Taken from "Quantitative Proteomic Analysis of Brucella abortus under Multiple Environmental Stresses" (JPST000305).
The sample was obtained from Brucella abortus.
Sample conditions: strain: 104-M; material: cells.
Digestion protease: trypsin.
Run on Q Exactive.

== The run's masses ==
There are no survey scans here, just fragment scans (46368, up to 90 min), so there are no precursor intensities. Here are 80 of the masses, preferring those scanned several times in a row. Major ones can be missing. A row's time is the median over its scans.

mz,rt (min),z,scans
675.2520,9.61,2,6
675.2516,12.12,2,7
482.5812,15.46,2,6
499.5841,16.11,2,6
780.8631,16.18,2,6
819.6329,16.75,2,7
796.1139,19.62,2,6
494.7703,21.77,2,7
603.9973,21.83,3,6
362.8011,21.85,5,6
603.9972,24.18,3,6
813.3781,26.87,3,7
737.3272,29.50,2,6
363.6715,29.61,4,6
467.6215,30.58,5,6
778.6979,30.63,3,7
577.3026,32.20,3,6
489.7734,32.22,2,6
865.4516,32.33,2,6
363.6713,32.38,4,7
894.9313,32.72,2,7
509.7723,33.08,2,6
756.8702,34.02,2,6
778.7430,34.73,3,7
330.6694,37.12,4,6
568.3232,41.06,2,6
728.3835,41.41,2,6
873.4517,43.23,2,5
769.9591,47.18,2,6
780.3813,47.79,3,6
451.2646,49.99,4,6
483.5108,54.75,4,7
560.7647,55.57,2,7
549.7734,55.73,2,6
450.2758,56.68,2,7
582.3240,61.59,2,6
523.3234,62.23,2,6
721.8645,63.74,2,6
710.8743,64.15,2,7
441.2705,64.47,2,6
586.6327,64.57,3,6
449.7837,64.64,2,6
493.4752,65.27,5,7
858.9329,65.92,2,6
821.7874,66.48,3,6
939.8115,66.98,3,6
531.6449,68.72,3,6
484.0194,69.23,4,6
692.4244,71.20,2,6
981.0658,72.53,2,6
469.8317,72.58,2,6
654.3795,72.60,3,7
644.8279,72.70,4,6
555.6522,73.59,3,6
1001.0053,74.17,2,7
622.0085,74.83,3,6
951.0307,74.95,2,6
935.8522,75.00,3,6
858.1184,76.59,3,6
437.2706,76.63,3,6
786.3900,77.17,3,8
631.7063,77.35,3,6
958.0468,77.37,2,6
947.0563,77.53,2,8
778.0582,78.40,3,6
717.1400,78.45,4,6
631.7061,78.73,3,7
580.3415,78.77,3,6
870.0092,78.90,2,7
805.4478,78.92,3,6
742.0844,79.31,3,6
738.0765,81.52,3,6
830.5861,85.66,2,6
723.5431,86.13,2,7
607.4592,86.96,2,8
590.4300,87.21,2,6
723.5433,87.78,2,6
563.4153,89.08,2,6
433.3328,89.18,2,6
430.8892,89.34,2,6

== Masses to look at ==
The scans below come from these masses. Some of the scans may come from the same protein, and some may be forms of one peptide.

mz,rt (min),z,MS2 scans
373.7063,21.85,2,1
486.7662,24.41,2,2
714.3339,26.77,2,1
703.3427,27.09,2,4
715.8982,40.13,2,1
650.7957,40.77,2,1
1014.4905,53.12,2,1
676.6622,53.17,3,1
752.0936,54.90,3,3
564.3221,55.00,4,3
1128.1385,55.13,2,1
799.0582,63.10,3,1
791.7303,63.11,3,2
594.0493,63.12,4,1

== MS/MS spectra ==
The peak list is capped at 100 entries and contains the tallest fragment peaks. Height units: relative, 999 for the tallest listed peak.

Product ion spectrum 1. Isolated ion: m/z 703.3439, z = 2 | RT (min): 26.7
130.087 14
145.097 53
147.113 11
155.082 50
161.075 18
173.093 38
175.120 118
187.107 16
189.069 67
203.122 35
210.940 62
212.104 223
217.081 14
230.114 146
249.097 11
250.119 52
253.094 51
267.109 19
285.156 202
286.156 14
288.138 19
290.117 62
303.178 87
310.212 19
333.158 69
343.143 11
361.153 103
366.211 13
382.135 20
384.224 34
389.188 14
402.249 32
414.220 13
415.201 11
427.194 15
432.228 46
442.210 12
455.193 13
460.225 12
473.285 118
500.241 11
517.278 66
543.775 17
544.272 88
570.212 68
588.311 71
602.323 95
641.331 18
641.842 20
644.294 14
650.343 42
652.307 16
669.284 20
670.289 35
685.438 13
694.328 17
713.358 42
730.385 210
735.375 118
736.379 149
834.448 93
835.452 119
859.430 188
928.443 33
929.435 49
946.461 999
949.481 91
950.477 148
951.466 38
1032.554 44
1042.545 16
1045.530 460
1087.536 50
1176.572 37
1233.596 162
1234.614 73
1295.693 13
Sequence: ATGMVSEQEAVQR, probability 99%
Ions assigned:
- 175.120: y1
- 303.178: y2
- 402.249: y3
- 473.285: y4
- 602.323: y5
- 730.385: y6
- 859.430: y7
- 946.461: y8
- 1045.530: y9
- 1176.572: y10
- 1233.596: y11
- 173.093: b2
- 230.114: b3
- 361.153: b4
- 460.225: b5
- 713.358: y6-NH3
- 928.443: y8-H2O
- 929.435: y8-NH3
- 155.082: b2-H2O
- 212.104: b3-H2O
- 343.143: b4-H2O
- 442.210: b5-H2O
- 145.097: a2
- 333.158: a4
- 432.228: a5
- 161.075: internal GM-CO
- 187.107: internal VS
- 189.069: internal GM
- 217.081: internal SE
- 288.138: internal GMV
- 290.117: internal TGM
- 389.188: internal TGMV
Probable second peptide in the scan: TSEHDVFAGPSTR (2+), giving b4 455.193, y5 517.278, y6 588.311, b6 669.284, y7 735.375, y8 834.448, y9 949.481

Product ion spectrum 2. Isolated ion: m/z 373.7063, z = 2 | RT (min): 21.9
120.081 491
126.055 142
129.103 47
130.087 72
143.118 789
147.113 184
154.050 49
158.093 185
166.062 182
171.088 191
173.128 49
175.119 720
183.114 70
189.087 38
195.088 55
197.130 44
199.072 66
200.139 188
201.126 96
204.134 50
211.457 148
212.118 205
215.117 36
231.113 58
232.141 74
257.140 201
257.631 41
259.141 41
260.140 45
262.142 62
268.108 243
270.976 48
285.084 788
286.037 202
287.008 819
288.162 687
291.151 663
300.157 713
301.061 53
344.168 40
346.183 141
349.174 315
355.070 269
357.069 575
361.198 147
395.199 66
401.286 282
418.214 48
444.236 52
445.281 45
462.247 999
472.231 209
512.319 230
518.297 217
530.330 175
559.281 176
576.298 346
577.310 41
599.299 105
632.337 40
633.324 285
Sequence: GINISDK, probability 85%; or something unlisted, probability 15%
Ions assigned:
- 147.113: y1
- 262.142: y2
- 349.174: y3
- 462.247: y4
- 576.298: y5
- 129.103: y1-H2O
- 130.087: y1-NH3
- 559.281: y5-NH3
- 143.118: a2

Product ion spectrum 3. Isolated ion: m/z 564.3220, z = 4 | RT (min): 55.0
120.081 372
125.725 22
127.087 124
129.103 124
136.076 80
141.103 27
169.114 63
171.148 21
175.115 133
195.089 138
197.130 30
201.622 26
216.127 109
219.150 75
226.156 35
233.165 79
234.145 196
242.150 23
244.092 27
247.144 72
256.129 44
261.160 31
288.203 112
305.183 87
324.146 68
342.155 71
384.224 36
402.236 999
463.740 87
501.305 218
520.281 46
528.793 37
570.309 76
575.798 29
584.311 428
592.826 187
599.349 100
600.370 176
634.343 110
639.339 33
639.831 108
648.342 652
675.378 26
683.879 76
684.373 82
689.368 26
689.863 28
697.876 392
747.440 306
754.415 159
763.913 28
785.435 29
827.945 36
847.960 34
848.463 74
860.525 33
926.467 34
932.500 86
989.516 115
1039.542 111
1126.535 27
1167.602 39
Sequence: KPVATEYHLQQVIFVVPASK, probability 99%
Ions assigned:
- 234.145: y2
- 305.183: y3
- 402.236: y4
- 201.622: y4(2+)
- 501.305: y5
- 600.370: y6
- 747.440: y7
- 860.525: y8
- 226.156: b2
- 926.467: b8
- 463.740: b8(2+)
- 1039.542: b9
- 520.281: b9(2+)
- 1167.602: b10
- 584.311: b10(2+)
- 648.342: b11(2+)
- 697.876: b12(2+)
- 754.415: b13(2+)
- 827.945: b14(2+)
- 129.103: y1-H2O
- 384.224: y4-H2O
- 242.150: y5-H2O(2+)
- 599.349: y11-H2O(2+)
- 575.798: b10-NH3(2+)
- 639.339: b11-H2O(2+)
- 639.831: b11-NH3(2+)
- 689.368: b12-NH3(2+)
- 197.130: internal PV
- 219.150: internal FV-CO
- 233.165: internal IF-CO
- 247.144: internal FV
- 256.129: internal PAS
- 261.160: internal IF
- 120.081: immonium F
- 136.076: immonium Y

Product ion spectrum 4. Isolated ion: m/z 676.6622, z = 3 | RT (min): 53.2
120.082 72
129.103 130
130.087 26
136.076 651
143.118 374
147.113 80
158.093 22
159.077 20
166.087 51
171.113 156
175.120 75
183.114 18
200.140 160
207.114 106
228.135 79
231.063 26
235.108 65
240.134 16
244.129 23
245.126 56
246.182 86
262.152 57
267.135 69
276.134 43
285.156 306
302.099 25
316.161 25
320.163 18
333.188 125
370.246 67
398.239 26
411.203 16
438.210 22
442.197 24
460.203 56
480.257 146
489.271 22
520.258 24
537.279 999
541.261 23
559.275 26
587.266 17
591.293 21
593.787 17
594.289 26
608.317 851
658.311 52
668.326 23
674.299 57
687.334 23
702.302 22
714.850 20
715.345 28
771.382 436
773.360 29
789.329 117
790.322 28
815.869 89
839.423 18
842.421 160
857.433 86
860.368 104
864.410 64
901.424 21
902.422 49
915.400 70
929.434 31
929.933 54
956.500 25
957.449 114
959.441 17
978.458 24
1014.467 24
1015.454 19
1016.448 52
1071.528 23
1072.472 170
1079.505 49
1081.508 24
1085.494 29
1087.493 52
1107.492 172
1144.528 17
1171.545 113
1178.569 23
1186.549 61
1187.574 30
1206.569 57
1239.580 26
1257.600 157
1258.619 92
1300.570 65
Sequence: GINISDKEVDDAYAGFASR, probability 99%
Ions assigned:
- 175.120: y1
- 262.152: y2
- 333.188: y3
- 480.257: y4
- 537.279: y5
- 608.317: y6
- 771.382: y7
- 842.421: y8
- 957.449: y9
- 1072.472: y10
- 1171.545: y11
- 1300.570: y12
- 714.850: y13(2+)
- 815.869: y15(2+)
- 929.434: y17(2+)
- 171.113: b2
- 285.156: b3
- 398.239: b4
- 857.433: b8
- 956.500: b9
- 1071.528: b10
- 1186.549: b11
- 593.787: b11(2+)
- 1257.600: b12
- 158.093: y1-NH3
- 245.126: y2-NH3
- 316.161: y3-NH3
- 520.258: y5-NH3
- 591.293: y6-NH3
- 839.423: b8-H2O
- 1239.580: b12-H2O
- 143.118: a2
- 370.246: a4
- 159.077: internal AS
- 200.140: internal IN-CO
- 207.114: internal AY-CO
- 228.135: internal IN
- 231.063: internal DD
- 235.108: internal AY
- 244.129: internal DK
- 276.134: internal AGF
- 302.099: internal DDA
- 460.203: internal SDKE
- 120.082: immonium F
- 136.076: immonium Y
- 929.933: y17(2+)+i

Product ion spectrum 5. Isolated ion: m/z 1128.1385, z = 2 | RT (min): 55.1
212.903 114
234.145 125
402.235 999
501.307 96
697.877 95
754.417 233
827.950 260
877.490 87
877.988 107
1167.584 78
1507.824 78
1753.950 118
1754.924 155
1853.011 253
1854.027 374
Sequence: KPVATEYHLQQVIFVVPASK at M+1, probability 90%
Ions assigned:
- 234.145: y2
- 402.235: y4
- 501.307: y5
- 697.877: b12(2+)
- 1507.824: b13
- 754.417: b13(2+)
- 827.950: b14(2+)
- 1753.950: b15
- 877.490: b15(2+)
- 1853.011: b16
- 877.988: b15(2+)+i
- 1854.027: b16+i

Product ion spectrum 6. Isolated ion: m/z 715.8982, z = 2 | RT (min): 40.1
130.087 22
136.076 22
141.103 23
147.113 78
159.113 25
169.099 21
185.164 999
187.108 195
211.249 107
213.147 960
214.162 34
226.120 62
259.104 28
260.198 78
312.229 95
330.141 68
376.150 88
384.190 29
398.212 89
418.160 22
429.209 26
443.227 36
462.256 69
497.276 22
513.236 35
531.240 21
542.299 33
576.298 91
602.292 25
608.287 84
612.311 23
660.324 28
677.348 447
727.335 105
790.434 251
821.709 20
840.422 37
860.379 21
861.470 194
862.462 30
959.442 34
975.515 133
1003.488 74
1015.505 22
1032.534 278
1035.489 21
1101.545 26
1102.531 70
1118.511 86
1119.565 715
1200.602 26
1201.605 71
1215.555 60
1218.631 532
Sequence: VIVSGNAITNSDIK, probability 99%
Ions assigned:
- 147.113: y1
- 260.198: y2
- 462.256: y4
- 576.298: y5
- 677.348: y6
- 790.434: y7
- 861.470: y8
- 975.515: y9
- 1032.534: y10
- 1119.565: y11
- 1218.631: y12
- 312.229: b3
- 130.087: y1-NH3
- 660.324: y6-NH3
- 1015.505: y10-NH3
- 1102.531: y11-NH3
- 1201.605: y12-NH3
- 185.164: a2
- 159.113: internal VS-CO
- 169.099: internal VS-H2O
- 187.108: internal VS
- 259.104: internal SGN
- 330.141: internal SGNA
- 418.160: internal TNSD
Probable second peptide in the scan: DVPDYIDVDHNK (2+), giving y5 612.311, y6 727.335, y7 840.422, y8 1003.488, y9 1118.511

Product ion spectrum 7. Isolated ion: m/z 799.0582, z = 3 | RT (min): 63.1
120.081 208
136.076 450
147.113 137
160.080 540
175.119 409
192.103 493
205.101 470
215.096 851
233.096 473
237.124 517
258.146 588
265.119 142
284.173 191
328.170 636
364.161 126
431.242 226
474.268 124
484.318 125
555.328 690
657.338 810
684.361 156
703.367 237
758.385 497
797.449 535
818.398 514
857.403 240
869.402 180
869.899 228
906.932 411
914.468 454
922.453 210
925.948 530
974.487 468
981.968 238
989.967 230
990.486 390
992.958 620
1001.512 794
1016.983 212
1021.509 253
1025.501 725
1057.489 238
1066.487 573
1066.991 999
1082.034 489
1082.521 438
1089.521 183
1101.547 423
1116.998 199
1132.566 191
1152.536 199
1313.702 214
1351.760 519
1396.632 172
Sequence: unknown

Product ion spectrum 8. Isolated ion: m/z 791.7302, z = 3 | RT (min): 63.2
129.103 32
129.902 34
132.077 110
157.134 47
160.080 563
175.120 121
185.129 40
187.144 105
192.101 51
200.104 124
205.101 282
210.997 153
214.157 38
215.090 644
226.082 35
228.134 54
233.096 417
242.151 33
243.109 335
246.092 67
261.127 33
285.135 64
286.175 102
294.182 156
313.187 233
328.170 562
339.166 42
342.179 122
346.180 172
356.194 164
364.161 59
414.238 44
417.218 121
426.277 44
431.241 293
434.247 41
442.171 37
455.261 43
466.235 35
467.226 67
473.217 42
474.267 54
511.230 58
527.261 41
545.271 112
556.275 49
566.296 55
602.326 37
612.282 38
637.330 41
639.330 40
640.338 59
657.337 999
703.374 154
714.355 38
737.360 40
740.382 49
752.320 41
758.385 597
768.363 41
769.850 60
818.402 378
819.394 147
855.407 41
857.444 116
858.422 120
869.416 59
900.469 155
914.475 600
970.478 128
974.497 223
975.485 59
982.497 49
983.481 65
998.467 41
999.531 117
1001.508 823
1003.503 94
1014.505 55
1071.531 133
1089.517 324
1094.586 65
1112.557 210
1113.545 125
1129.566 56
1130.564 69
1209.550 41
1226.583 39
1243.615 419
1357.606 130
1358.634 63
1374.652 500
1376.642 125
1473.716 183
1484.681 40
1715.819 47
Sequence: MTLAQLNQVMNQSGVTPEHFK, probability 99%
Ions assigned:
- 294.182: y2
- 431.241: y3
- 657.337: y5
- 758.385: y6
- 914.475: y8
- 1001.508: y9
- 1129.566: y10
- 1243.615: y11
- 1374.652: y12
- 1473.716: y13
- 737.360: y13(2+)
- 1715.819: y15
- 858.422: y15(2+)
- 1014.505: y18(2+)
- 233.096: b2
- 346.180: b3
- 417.218: b4
- 545.271: b5
- 900.469: b8
- 999.531: b9
- 1130.564: b10
- 129.103: y1-H2O
- 639.330: y5-H2O
- 970.478: y17-NH3(2+)
- 328.170: b3-H2O
- 527.261: b5-H2O
- 982.497: b9-NH3
- 1112.557: b10-H2O
- 1113.545: b10-NH3
- 205.101: a2
- 157.134: internal LA-CO
- 185.129: internal LA
- 200.104: internal AQ
- 214.157: internal QL-CO
- 228.134: internal LN
- 242.151: internal QL
- 243.109: internal NQ
- 246.092: internal MN
- 285.135: internal HF
- 286.175: internal TLA
- 313.187: internal LAQ
- 342.179: internal NQV
- 356.194: internal QLN
- 364.161: internal PEH
- 414.238: internal TLAQ
- 455.261: internal LNQV
- 473.217: internal NQVM
- 511.230: internal PEHF

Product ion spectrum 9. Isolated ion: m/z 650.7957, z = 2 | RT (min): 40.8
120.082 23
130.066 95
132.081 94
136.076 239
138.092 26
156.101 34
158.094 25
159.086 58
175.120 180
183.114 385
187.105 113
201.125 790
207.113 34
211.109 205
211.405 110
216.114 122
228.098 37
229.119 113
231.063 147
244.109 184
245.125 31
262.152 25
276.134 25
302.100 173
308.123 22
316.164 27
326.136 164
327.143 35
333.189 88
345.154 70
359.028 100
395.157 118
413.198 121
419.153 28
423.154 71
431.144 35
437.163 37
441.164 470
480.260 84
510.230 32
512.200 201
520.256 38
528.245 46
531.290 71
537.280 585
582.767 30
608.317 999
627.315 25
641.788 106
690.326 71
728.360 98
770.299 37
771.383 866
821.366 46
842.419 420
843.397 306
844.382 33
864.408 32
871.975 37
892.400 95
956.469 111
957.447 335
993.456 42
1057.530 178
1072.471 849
Against scan 4, the neutral mass is about 727.39 Da lighter. Recurring here: scan 4's y3, y4, y5, y6, y7, y8, y9 and y10. Shifted by that mass: that scan's b9 to 229.119 (b2 here).
Sequence: EVDDAYAGFASR, probability 99%
Ions assigned:
- 175.120: y1
- 262.152: y2
- 333.189: y3
- 480.260: y4
- 537.280: y5
- 608.317: y6
- 771.383: y7
- 842.419: y8
- 957.447: y9
- 1072.471: y10
- 229.119: b2
- 158.094: y1-NH3
- 245.125: y2-NH3
- 316.164: y3-NH3
- 520.256: y5-NH3
- 413.198: y8-NH3(2+)
- 211.109: b2-H2O
- 326.136: b3-H2O
- 441.164: b4-H2O
- 512.200: b5-H2O
- 201.125: a2
- 641.788: p-H2O(2+)
- 231.063: internal DD
- 276.134: internal AGF
- 302.100: internal DDA
- 120.082: immonium F
- 136.076: immonium Y
Probable second peptide in the scan: GWTLDTVDHEK (2+), giving b2 244.109, y4 528.245, y5 627.315, y6 728.360, y8 956.469

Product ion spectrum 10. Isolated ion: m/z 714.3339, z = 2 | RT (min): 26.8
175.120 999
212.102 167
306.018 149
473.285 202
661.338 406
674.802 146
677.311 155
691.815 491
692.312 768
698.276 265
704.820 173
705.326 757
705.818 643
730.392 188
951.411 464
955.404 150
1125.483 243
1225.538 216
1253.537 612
Sequence: ATGMVSEQEAVQR with a sodium ion in place of a proton (+21.982 Da); the site is not settled, probability 25%; or something unlisted, probability 75%
Ions assigned:
- 175.120: y1
- 473.285: y4
- 730.392: y6
- 698.276: b7
- 1125.483: b11
- 1253.537: b12
- 951.411: y8-NH3
- 212.102: b3-H2O
- 705.326: p-H2O(2+)
- 705.818: p-NH3(2+)

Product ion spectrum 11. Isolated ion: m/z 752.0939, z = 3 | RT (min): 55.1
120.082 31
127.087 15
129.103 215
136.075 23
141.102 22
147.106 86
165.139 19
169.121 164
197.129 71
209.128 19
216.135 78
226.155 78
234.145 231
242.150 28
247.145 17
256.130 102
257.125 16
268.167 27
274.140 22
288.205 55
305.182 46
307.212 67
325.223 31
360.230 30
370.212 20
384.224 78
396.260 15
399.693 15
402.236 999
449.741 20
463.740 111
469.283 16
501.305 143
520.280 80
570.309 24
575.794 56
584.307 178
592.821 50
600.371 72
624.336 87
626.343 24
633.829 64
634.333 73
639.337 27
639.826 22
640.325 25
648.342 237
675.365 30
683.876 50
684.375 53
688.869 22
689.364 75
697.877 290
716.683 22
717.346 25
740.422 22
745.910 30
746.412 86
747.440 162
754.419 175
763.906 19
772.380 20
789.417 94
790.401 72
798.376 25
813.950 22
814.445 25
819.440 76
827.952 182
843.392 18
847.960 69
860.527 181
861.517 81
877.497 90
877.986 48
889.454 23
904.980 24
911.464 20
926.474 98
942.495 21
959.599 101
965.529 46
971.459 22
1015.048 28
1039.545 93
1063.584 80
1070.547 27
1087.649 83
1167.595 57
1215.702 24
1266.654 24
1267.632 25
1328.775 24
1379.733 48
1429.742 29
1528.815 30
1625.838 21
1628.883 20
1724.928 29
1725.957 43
Same neutral mass as scan 3, in a different charge state and at about the same time. The peaks in common include scan 3's b14(2+), y2, y3, y4, y5, y6, y7 and y8.
Sequence: KPVATEYHLQQVIFVVPASK, probability 99%
Ions assigned:
- 234.145: y2
- 305.182: y3
- 402.236: y4
- 501.305: y5
- 600.371: y6
- 747.440: y7
- 860.527: y8
- 959.599: y9
- 1087.649: y10
- 1215.702: y11
- 1328.775: y12
- 965.529: y17(2+)
- 1015.048: y18(2+)
- 1063.584: y19(2+)
- 226.155: b2
- 325.223: b3
- 396.260: b4
- 626.343: b6
- 789.417: b7
- 926.474: b8
- 463.740: b8(2+)
- 1039.545: b9
- 520.280: b9(2+)
- 1167.595: b10
- 584.307: b10(2+)
- 648.342: b11(2+)
- 697.877: b12(2+)
- 754.419: b13(2+)
- 827.952: b14(2+)
- 877.497: b15(2+)
- 129.103: y1-H2O
- 216.135: y2-H2O
- 384.224: y4-H2O
- 242.150: y5-H2O(2+)
- 209.128: b2-NH3
- 307.212: b3-H2O
- 772.380: b7-NH3
- 575.794: b10-NH3(2+)
- 639.337: b11-H2O(2+)
- 639.826: b11-NH3(2+)
- 688.869: b12-H2O(2+)
- 689.364: b12-NH3(2+)
- 745.910: b13-NH3(2+)
- 819.440: b14-NH3(2+)
- 746.412: p-NH3(3+)
- 197.129: internal PV
- 247.145: internal FV
- 256.130: internal PAS
- 257.125: internal QQ
- 268.167: internal PVA
- 360.230: internal VIF
- 120.082: immonium F
- 136.075: immonium Y
- 640.325: b11-NH3(2+)+i

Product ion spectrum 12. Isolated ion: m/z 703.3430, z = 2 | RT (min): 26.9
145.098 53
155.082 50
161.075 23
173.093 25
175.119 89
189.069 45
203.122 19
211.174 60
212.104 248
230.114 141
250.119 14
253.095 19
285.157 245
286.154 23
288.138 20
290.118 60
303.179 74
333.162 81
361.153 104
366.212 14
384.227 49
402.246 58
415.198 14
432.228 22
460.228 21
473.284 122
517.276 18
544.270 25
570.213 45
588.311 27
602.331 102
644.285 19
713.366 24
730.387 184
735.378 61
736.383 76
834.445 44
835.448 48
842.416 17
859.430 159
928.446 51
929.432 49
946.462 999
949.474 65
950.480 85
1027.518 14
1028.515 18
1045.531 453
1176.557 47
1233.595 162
The same precursor as scan 1 and at about the same time. Shared peaks include that scan's y4, y5, y6, y7, y8, y9, y10 and y11.
Sequence: ATGMVSEQEAVQR, probability 99%
Ions assigned:
- 175.119: y1
- 303.179: y2
- 402.246: y3
- 473.284: y4
- 602.331: y5
- 730.387: y6
- 859.430: y7
- 946.462: y8
- 1045.531: y9
- 1176.557: y10
- 1233.595: y11
- 173.093: b2
- 230.114: b3
- 361.153: b4
- 460.228: b5
- 286.154: y2-NH3
- 713.366: y6-NH3
- 928.446: y8-H2O
- 929.432: y8-NH3
- 1027.518: y9-H2O
- 1028.515: y9-NH3
- 155.082: b2-H2O
- 212.104: b3-H2O
- 145.098: a2
- 333.162: a4
- 432.228: a5
- 161.075: internal GM-CO
- 189.069: internal GM
- 288.138: internal GMV
- 290.118: internal TGM
Probable second peptide in the scan: TSEHDVFAGPSTR (2+), giving y5 517.276, b5 570.213, y6 588.311, y7 735.378, y8 834.445, y9 949.474

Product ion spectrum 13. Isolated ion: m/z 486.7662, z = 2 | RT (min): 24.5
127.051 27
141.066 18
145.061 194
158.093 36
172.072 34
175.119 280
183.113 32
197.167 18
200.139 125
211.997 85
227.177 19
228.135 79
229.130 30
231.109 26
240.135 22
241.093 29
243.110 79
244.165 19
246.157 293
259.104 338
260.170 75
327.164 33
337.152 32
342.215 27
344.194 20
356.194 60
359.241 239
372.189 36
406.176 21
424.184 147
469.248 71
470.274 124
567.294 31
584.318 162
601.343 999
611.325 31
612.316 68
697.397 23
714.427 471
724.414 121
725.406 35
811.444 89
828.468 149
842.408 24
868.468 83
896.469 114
Sequence: SGNLNQLAR, probability 99%
Ions assigned:
- 175.119: y1
- 246.157: y2
- 359.241: y3
- 601.343: y5
- 714.427: y6
- 828.468: y7
- 145.061: b2
- 259.104: b3
- 372.189: b4
- 158.093: y1-NH3
- 229.130: y2-NH3
- 342.215: y3-NH3
- 470.274: y4-NH3
- 584.318: y5-NH3
- 697.397: y6-NH3
- 811.444: y7-NH3
- 868.468: y8-NH3
- 127.051: b2-H2O
- 241.093: b3-H2O
- 231.109: a3
- 344.194: a4
- 172.072: internal GN
- 200.139: internal NL-CO
- 228.135: internal NL
- 243.110: internal NQ
- 356.194: internal LNQ

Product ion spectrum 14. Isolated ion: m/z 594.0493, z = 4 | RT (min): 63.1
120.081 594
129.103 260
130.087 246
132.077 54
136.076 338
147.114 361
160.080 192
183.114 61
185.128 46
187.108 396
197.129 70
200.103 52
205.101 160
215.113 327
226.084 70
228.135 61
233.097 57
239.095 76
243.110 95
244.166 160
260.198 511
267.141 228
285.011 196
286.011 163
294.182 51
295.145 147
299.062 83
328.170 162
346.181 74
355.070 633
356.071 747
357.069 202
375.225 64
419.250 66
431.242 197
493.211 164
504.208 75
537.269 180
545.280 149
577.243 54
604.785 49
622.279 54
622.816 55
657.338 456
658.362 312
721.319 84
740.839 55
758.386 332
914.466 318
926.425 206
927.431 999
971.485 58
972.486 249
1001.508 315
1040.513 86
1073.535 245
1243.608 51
Same neutral mass as scan 8, in a different charge state and at about the same time. The peaks in common include that scan's b3, b5, y2, y3, y5, y6, y9 and y11.
Sequence: MTLAQLNQVMNQSGVTPEHFK, probability 99%
Ions assigned:
- 147.114: y1
- 294.182: y2
- 431.242: y3
- 657.338: y5
- 758.386: y6
- 1001.508: y9
- 1243.608: y11
- 233.097: b2
- 346.181: b3
- 545.280: b5
- 658.362: b6
- 1040.513: b19(2+)
- 129.103: y1-H2O
- 130.087: y1-NH3
- 328.170: b3-H2O
- 205.101: a2
- 120.081: immonium F

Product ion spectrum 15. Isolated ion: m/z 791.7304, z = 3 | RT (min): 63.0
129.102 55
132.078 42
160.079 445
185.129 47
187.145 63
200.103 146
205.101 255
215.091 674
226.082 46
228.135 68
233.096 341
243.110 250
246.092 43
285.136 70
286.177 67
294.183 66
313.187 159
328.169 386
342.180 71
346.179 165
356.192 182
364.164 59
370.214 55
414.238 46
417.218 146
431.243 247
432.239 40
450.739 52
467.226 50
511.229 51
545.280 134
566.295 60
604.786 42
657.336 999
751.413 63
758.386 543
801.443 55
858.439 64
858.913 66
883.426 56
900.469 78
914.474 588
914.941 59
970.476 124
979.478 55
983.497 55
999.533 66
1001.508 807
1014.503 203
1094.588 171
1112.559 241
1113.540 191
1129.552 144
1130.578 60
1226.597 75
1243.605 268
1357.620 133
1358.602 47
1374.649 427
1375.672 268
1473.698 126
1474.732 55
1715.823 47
The same precursor as scan 8 and at about the same time. The peaks in common include scan 8's y8, y9, y10, y11, y12, y13, y15 and y18(2+).
Sequence: MTLAQLNQVMNQSGVTPEHFK, probability 99%
Ions assigned:
- 294.183: y2
- 431.243: y3
- 657.336: y5
- 758.386: y6
- 914.474: y8
- 1001.508: y9
- 1129.552: y10
- 1243.605: y11
- 1374.649: y12
- 1473.698: y13
- 1715.823: y15
- 914.941: y16(2+)
- 1014.503: y18(2+)
- 233.096: b2
- 346.179: b3
- 417.218: b4
- 545.280: b5
- 900.469: b8
- 999.533: b9
- 1130.578: b10
- 129.102: y1-H2O
- 983.497: y9-H2O
- 1357.620: y12-NH3
- 970.476: y17-NH3(2+)
- 328.169: b3-H2O
- 883.426: b8-NH3
- 1112.559: b10-H2O
- 1113.540: b10-NH3
- 1226.597: b11-H2O
- 205.101: a2
- 185.129: internal LA
- 200.103: internal AQ
- 228.135: internal LN
- 243.110: internal NQ
- 246.092: internal MN
- 285.136: internal HF
- 286.177: internal TLA
- 313.187: internal LAQ
- 342.180: internal NQV
- 356.192: internal QLN
- 364.164: internal PEH
- 414.238: internal TLAQ
- 511.229: internal PEHF

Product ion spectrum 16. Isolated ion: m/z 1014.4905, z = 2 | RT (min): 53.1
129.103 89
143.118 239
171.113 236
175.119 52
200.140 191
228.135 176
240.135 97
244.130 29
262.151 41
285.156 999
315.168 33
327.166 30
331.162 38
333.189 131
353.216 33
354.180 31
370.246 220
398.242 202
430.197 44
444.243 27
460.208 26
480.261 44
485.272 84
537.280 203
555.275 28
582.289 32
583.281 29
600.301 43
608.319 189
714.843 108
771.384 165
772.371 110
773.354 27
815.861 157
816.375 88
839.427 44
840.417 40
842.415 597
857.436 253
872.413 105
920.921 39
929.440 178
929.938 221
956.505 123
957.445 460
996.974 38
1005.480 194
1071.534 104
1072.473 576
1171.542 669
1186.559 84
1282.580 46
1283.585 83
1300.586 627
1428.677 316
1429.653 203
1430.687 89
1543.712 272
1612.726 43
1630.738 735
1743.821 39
The same neutral mass as scan 4, in a different charge state and at about the same time. Recurring here: scan 4's y7, y8, y9, y10, y11, y12, y13(2+) and y17(2+).
Sequence: GINISDKEVDDAYAGFASR, probability 99%
Ions assigned:
- 175.119: y1
- 262.151: y2
- 333.189: y3
- 480.261: y4
- 537.280: y5
- 608.319: y6
- 771.384: y7
- 842.415: y8
- 957.445: y9
- 1072.473: y10
- 1171.542: y11
- 1300.586: y12
- 1428.677: y13
- 714.843: y13(2+)
- 1543.712: y14
- 1630.738: y15
- 1743.821: y16
- 872.413: y16(2+)
- 929.440: y17(2+)
- 171.113: b2
- 285.156: b3
- 398.242: b4
- 485.272: b5
- 600.301: b6
- 857.436: b8
- 956.505: b9
- 1071.534: b10
- 1186.559: b11
- 1282.580: y12-H2O
- 1612.726: y15-H2O
- 920.921: y17-NH3(2+)
- 582.289: b6-H2O
- 839.427: b8-H2O
- 840.417: b8-NH3
- 143.118: a2
- 370.246: a4
- 1005.480: p-H2O(2+)
- 200.140: internal IN-CO
- 228.135: internal IN
- 244.130: internal DK
- 315.168: internal NIS
- 331.162: internal SDK
- 430.197: internal NISD
- 444.243: internal ISDK
- 460.208: internal SDKE
- 929.938: y17(2+)+i

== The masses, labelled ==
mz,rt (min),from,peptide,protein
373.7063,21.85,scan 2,GINISDK,"Peptidyl-prolyl cis-trans isomerase, hypothetical (Q57E56)"
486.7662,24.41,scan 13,SGNLNQLAR,"Peptidyl-prolyl cis-trans isomerase, hypothetical (Q57E56)"
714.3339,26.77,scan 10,"ATGMVSEQEAVQR and a sodium ion in place of a proton (+21.982 Da), position not fixed by the fragments (only a guess)","Peptidyl-prolyl cis-trans isomerase, hypothetical (Q57E56), if the peptide is right"
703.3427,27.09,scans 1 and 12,ATGMVSEQEAVQR,"Peptidyl-prolyl cis-trans isomerase, hypothetical (Q57E56)"
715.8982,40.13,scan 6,VIVSGNAITNSDIK,"Peptidyl-prolyl cis-trans isomerase, hypothetical (Q57E56)"
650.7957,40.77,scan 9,EVDDAYAGFASR,"Peptidyl-prolyl cis-trans isomerase, hypothetical (Q57E56)"
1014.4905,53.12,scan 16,GINISDKEVDDAYAGFASR,"Peptidyl-prolyl cis-trans isomerase, hypothetical (Q57E56)"
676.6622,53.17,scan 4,GINISDKEVDDAYAGFASR,"Peptidyl-prolyl cis-trans isomerase, hypothetical (Q57E56)"
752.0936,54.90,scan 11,KPVATEYHLQQVIFVVPASK,"Peptidyl-prolyl cis-trans isomerase, hypothetical (Q57E56)"
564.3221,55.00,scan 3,KPVATEYHLQQVIFVVPASK,"Peptidyl-prolyl cis-trans isomerase, hypothetical (Q57E56)"
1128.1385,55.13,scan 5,KPVATEYHLQQVIFVVPASK at M+1,"Peptidyl-prolyl cis-trans isomerase, hypothetical (Q57E56)"
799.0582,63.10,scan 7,unassigned,-
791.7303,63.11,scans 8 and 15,MTLAQLNQVMNQSGVTPEHFK,"Peptidyl-prolyl cis-trans isomerase, hypothetical (Q57E56)"
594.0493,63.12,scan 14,MTLAQLNQVMNQSGVTPEHFK,"Peptidyl-prolyl cis-trans isomerase, hypothetical (Q57E56)"

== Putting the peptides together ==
- Scans 1, 2, 3, 4, 5, 6, 8, 9, 11, 12, 13, 14, 15 and 16: 8 peptides of Peptidyl-prolyl cis-trans isomerase, hypothetical (BruAb1_0703, Q57E56). These scans cover residues 38-51, 63-71, 88-106, 109-129, 148-160 and 168-187 of its 318 residues. Scan 10 may belong here too.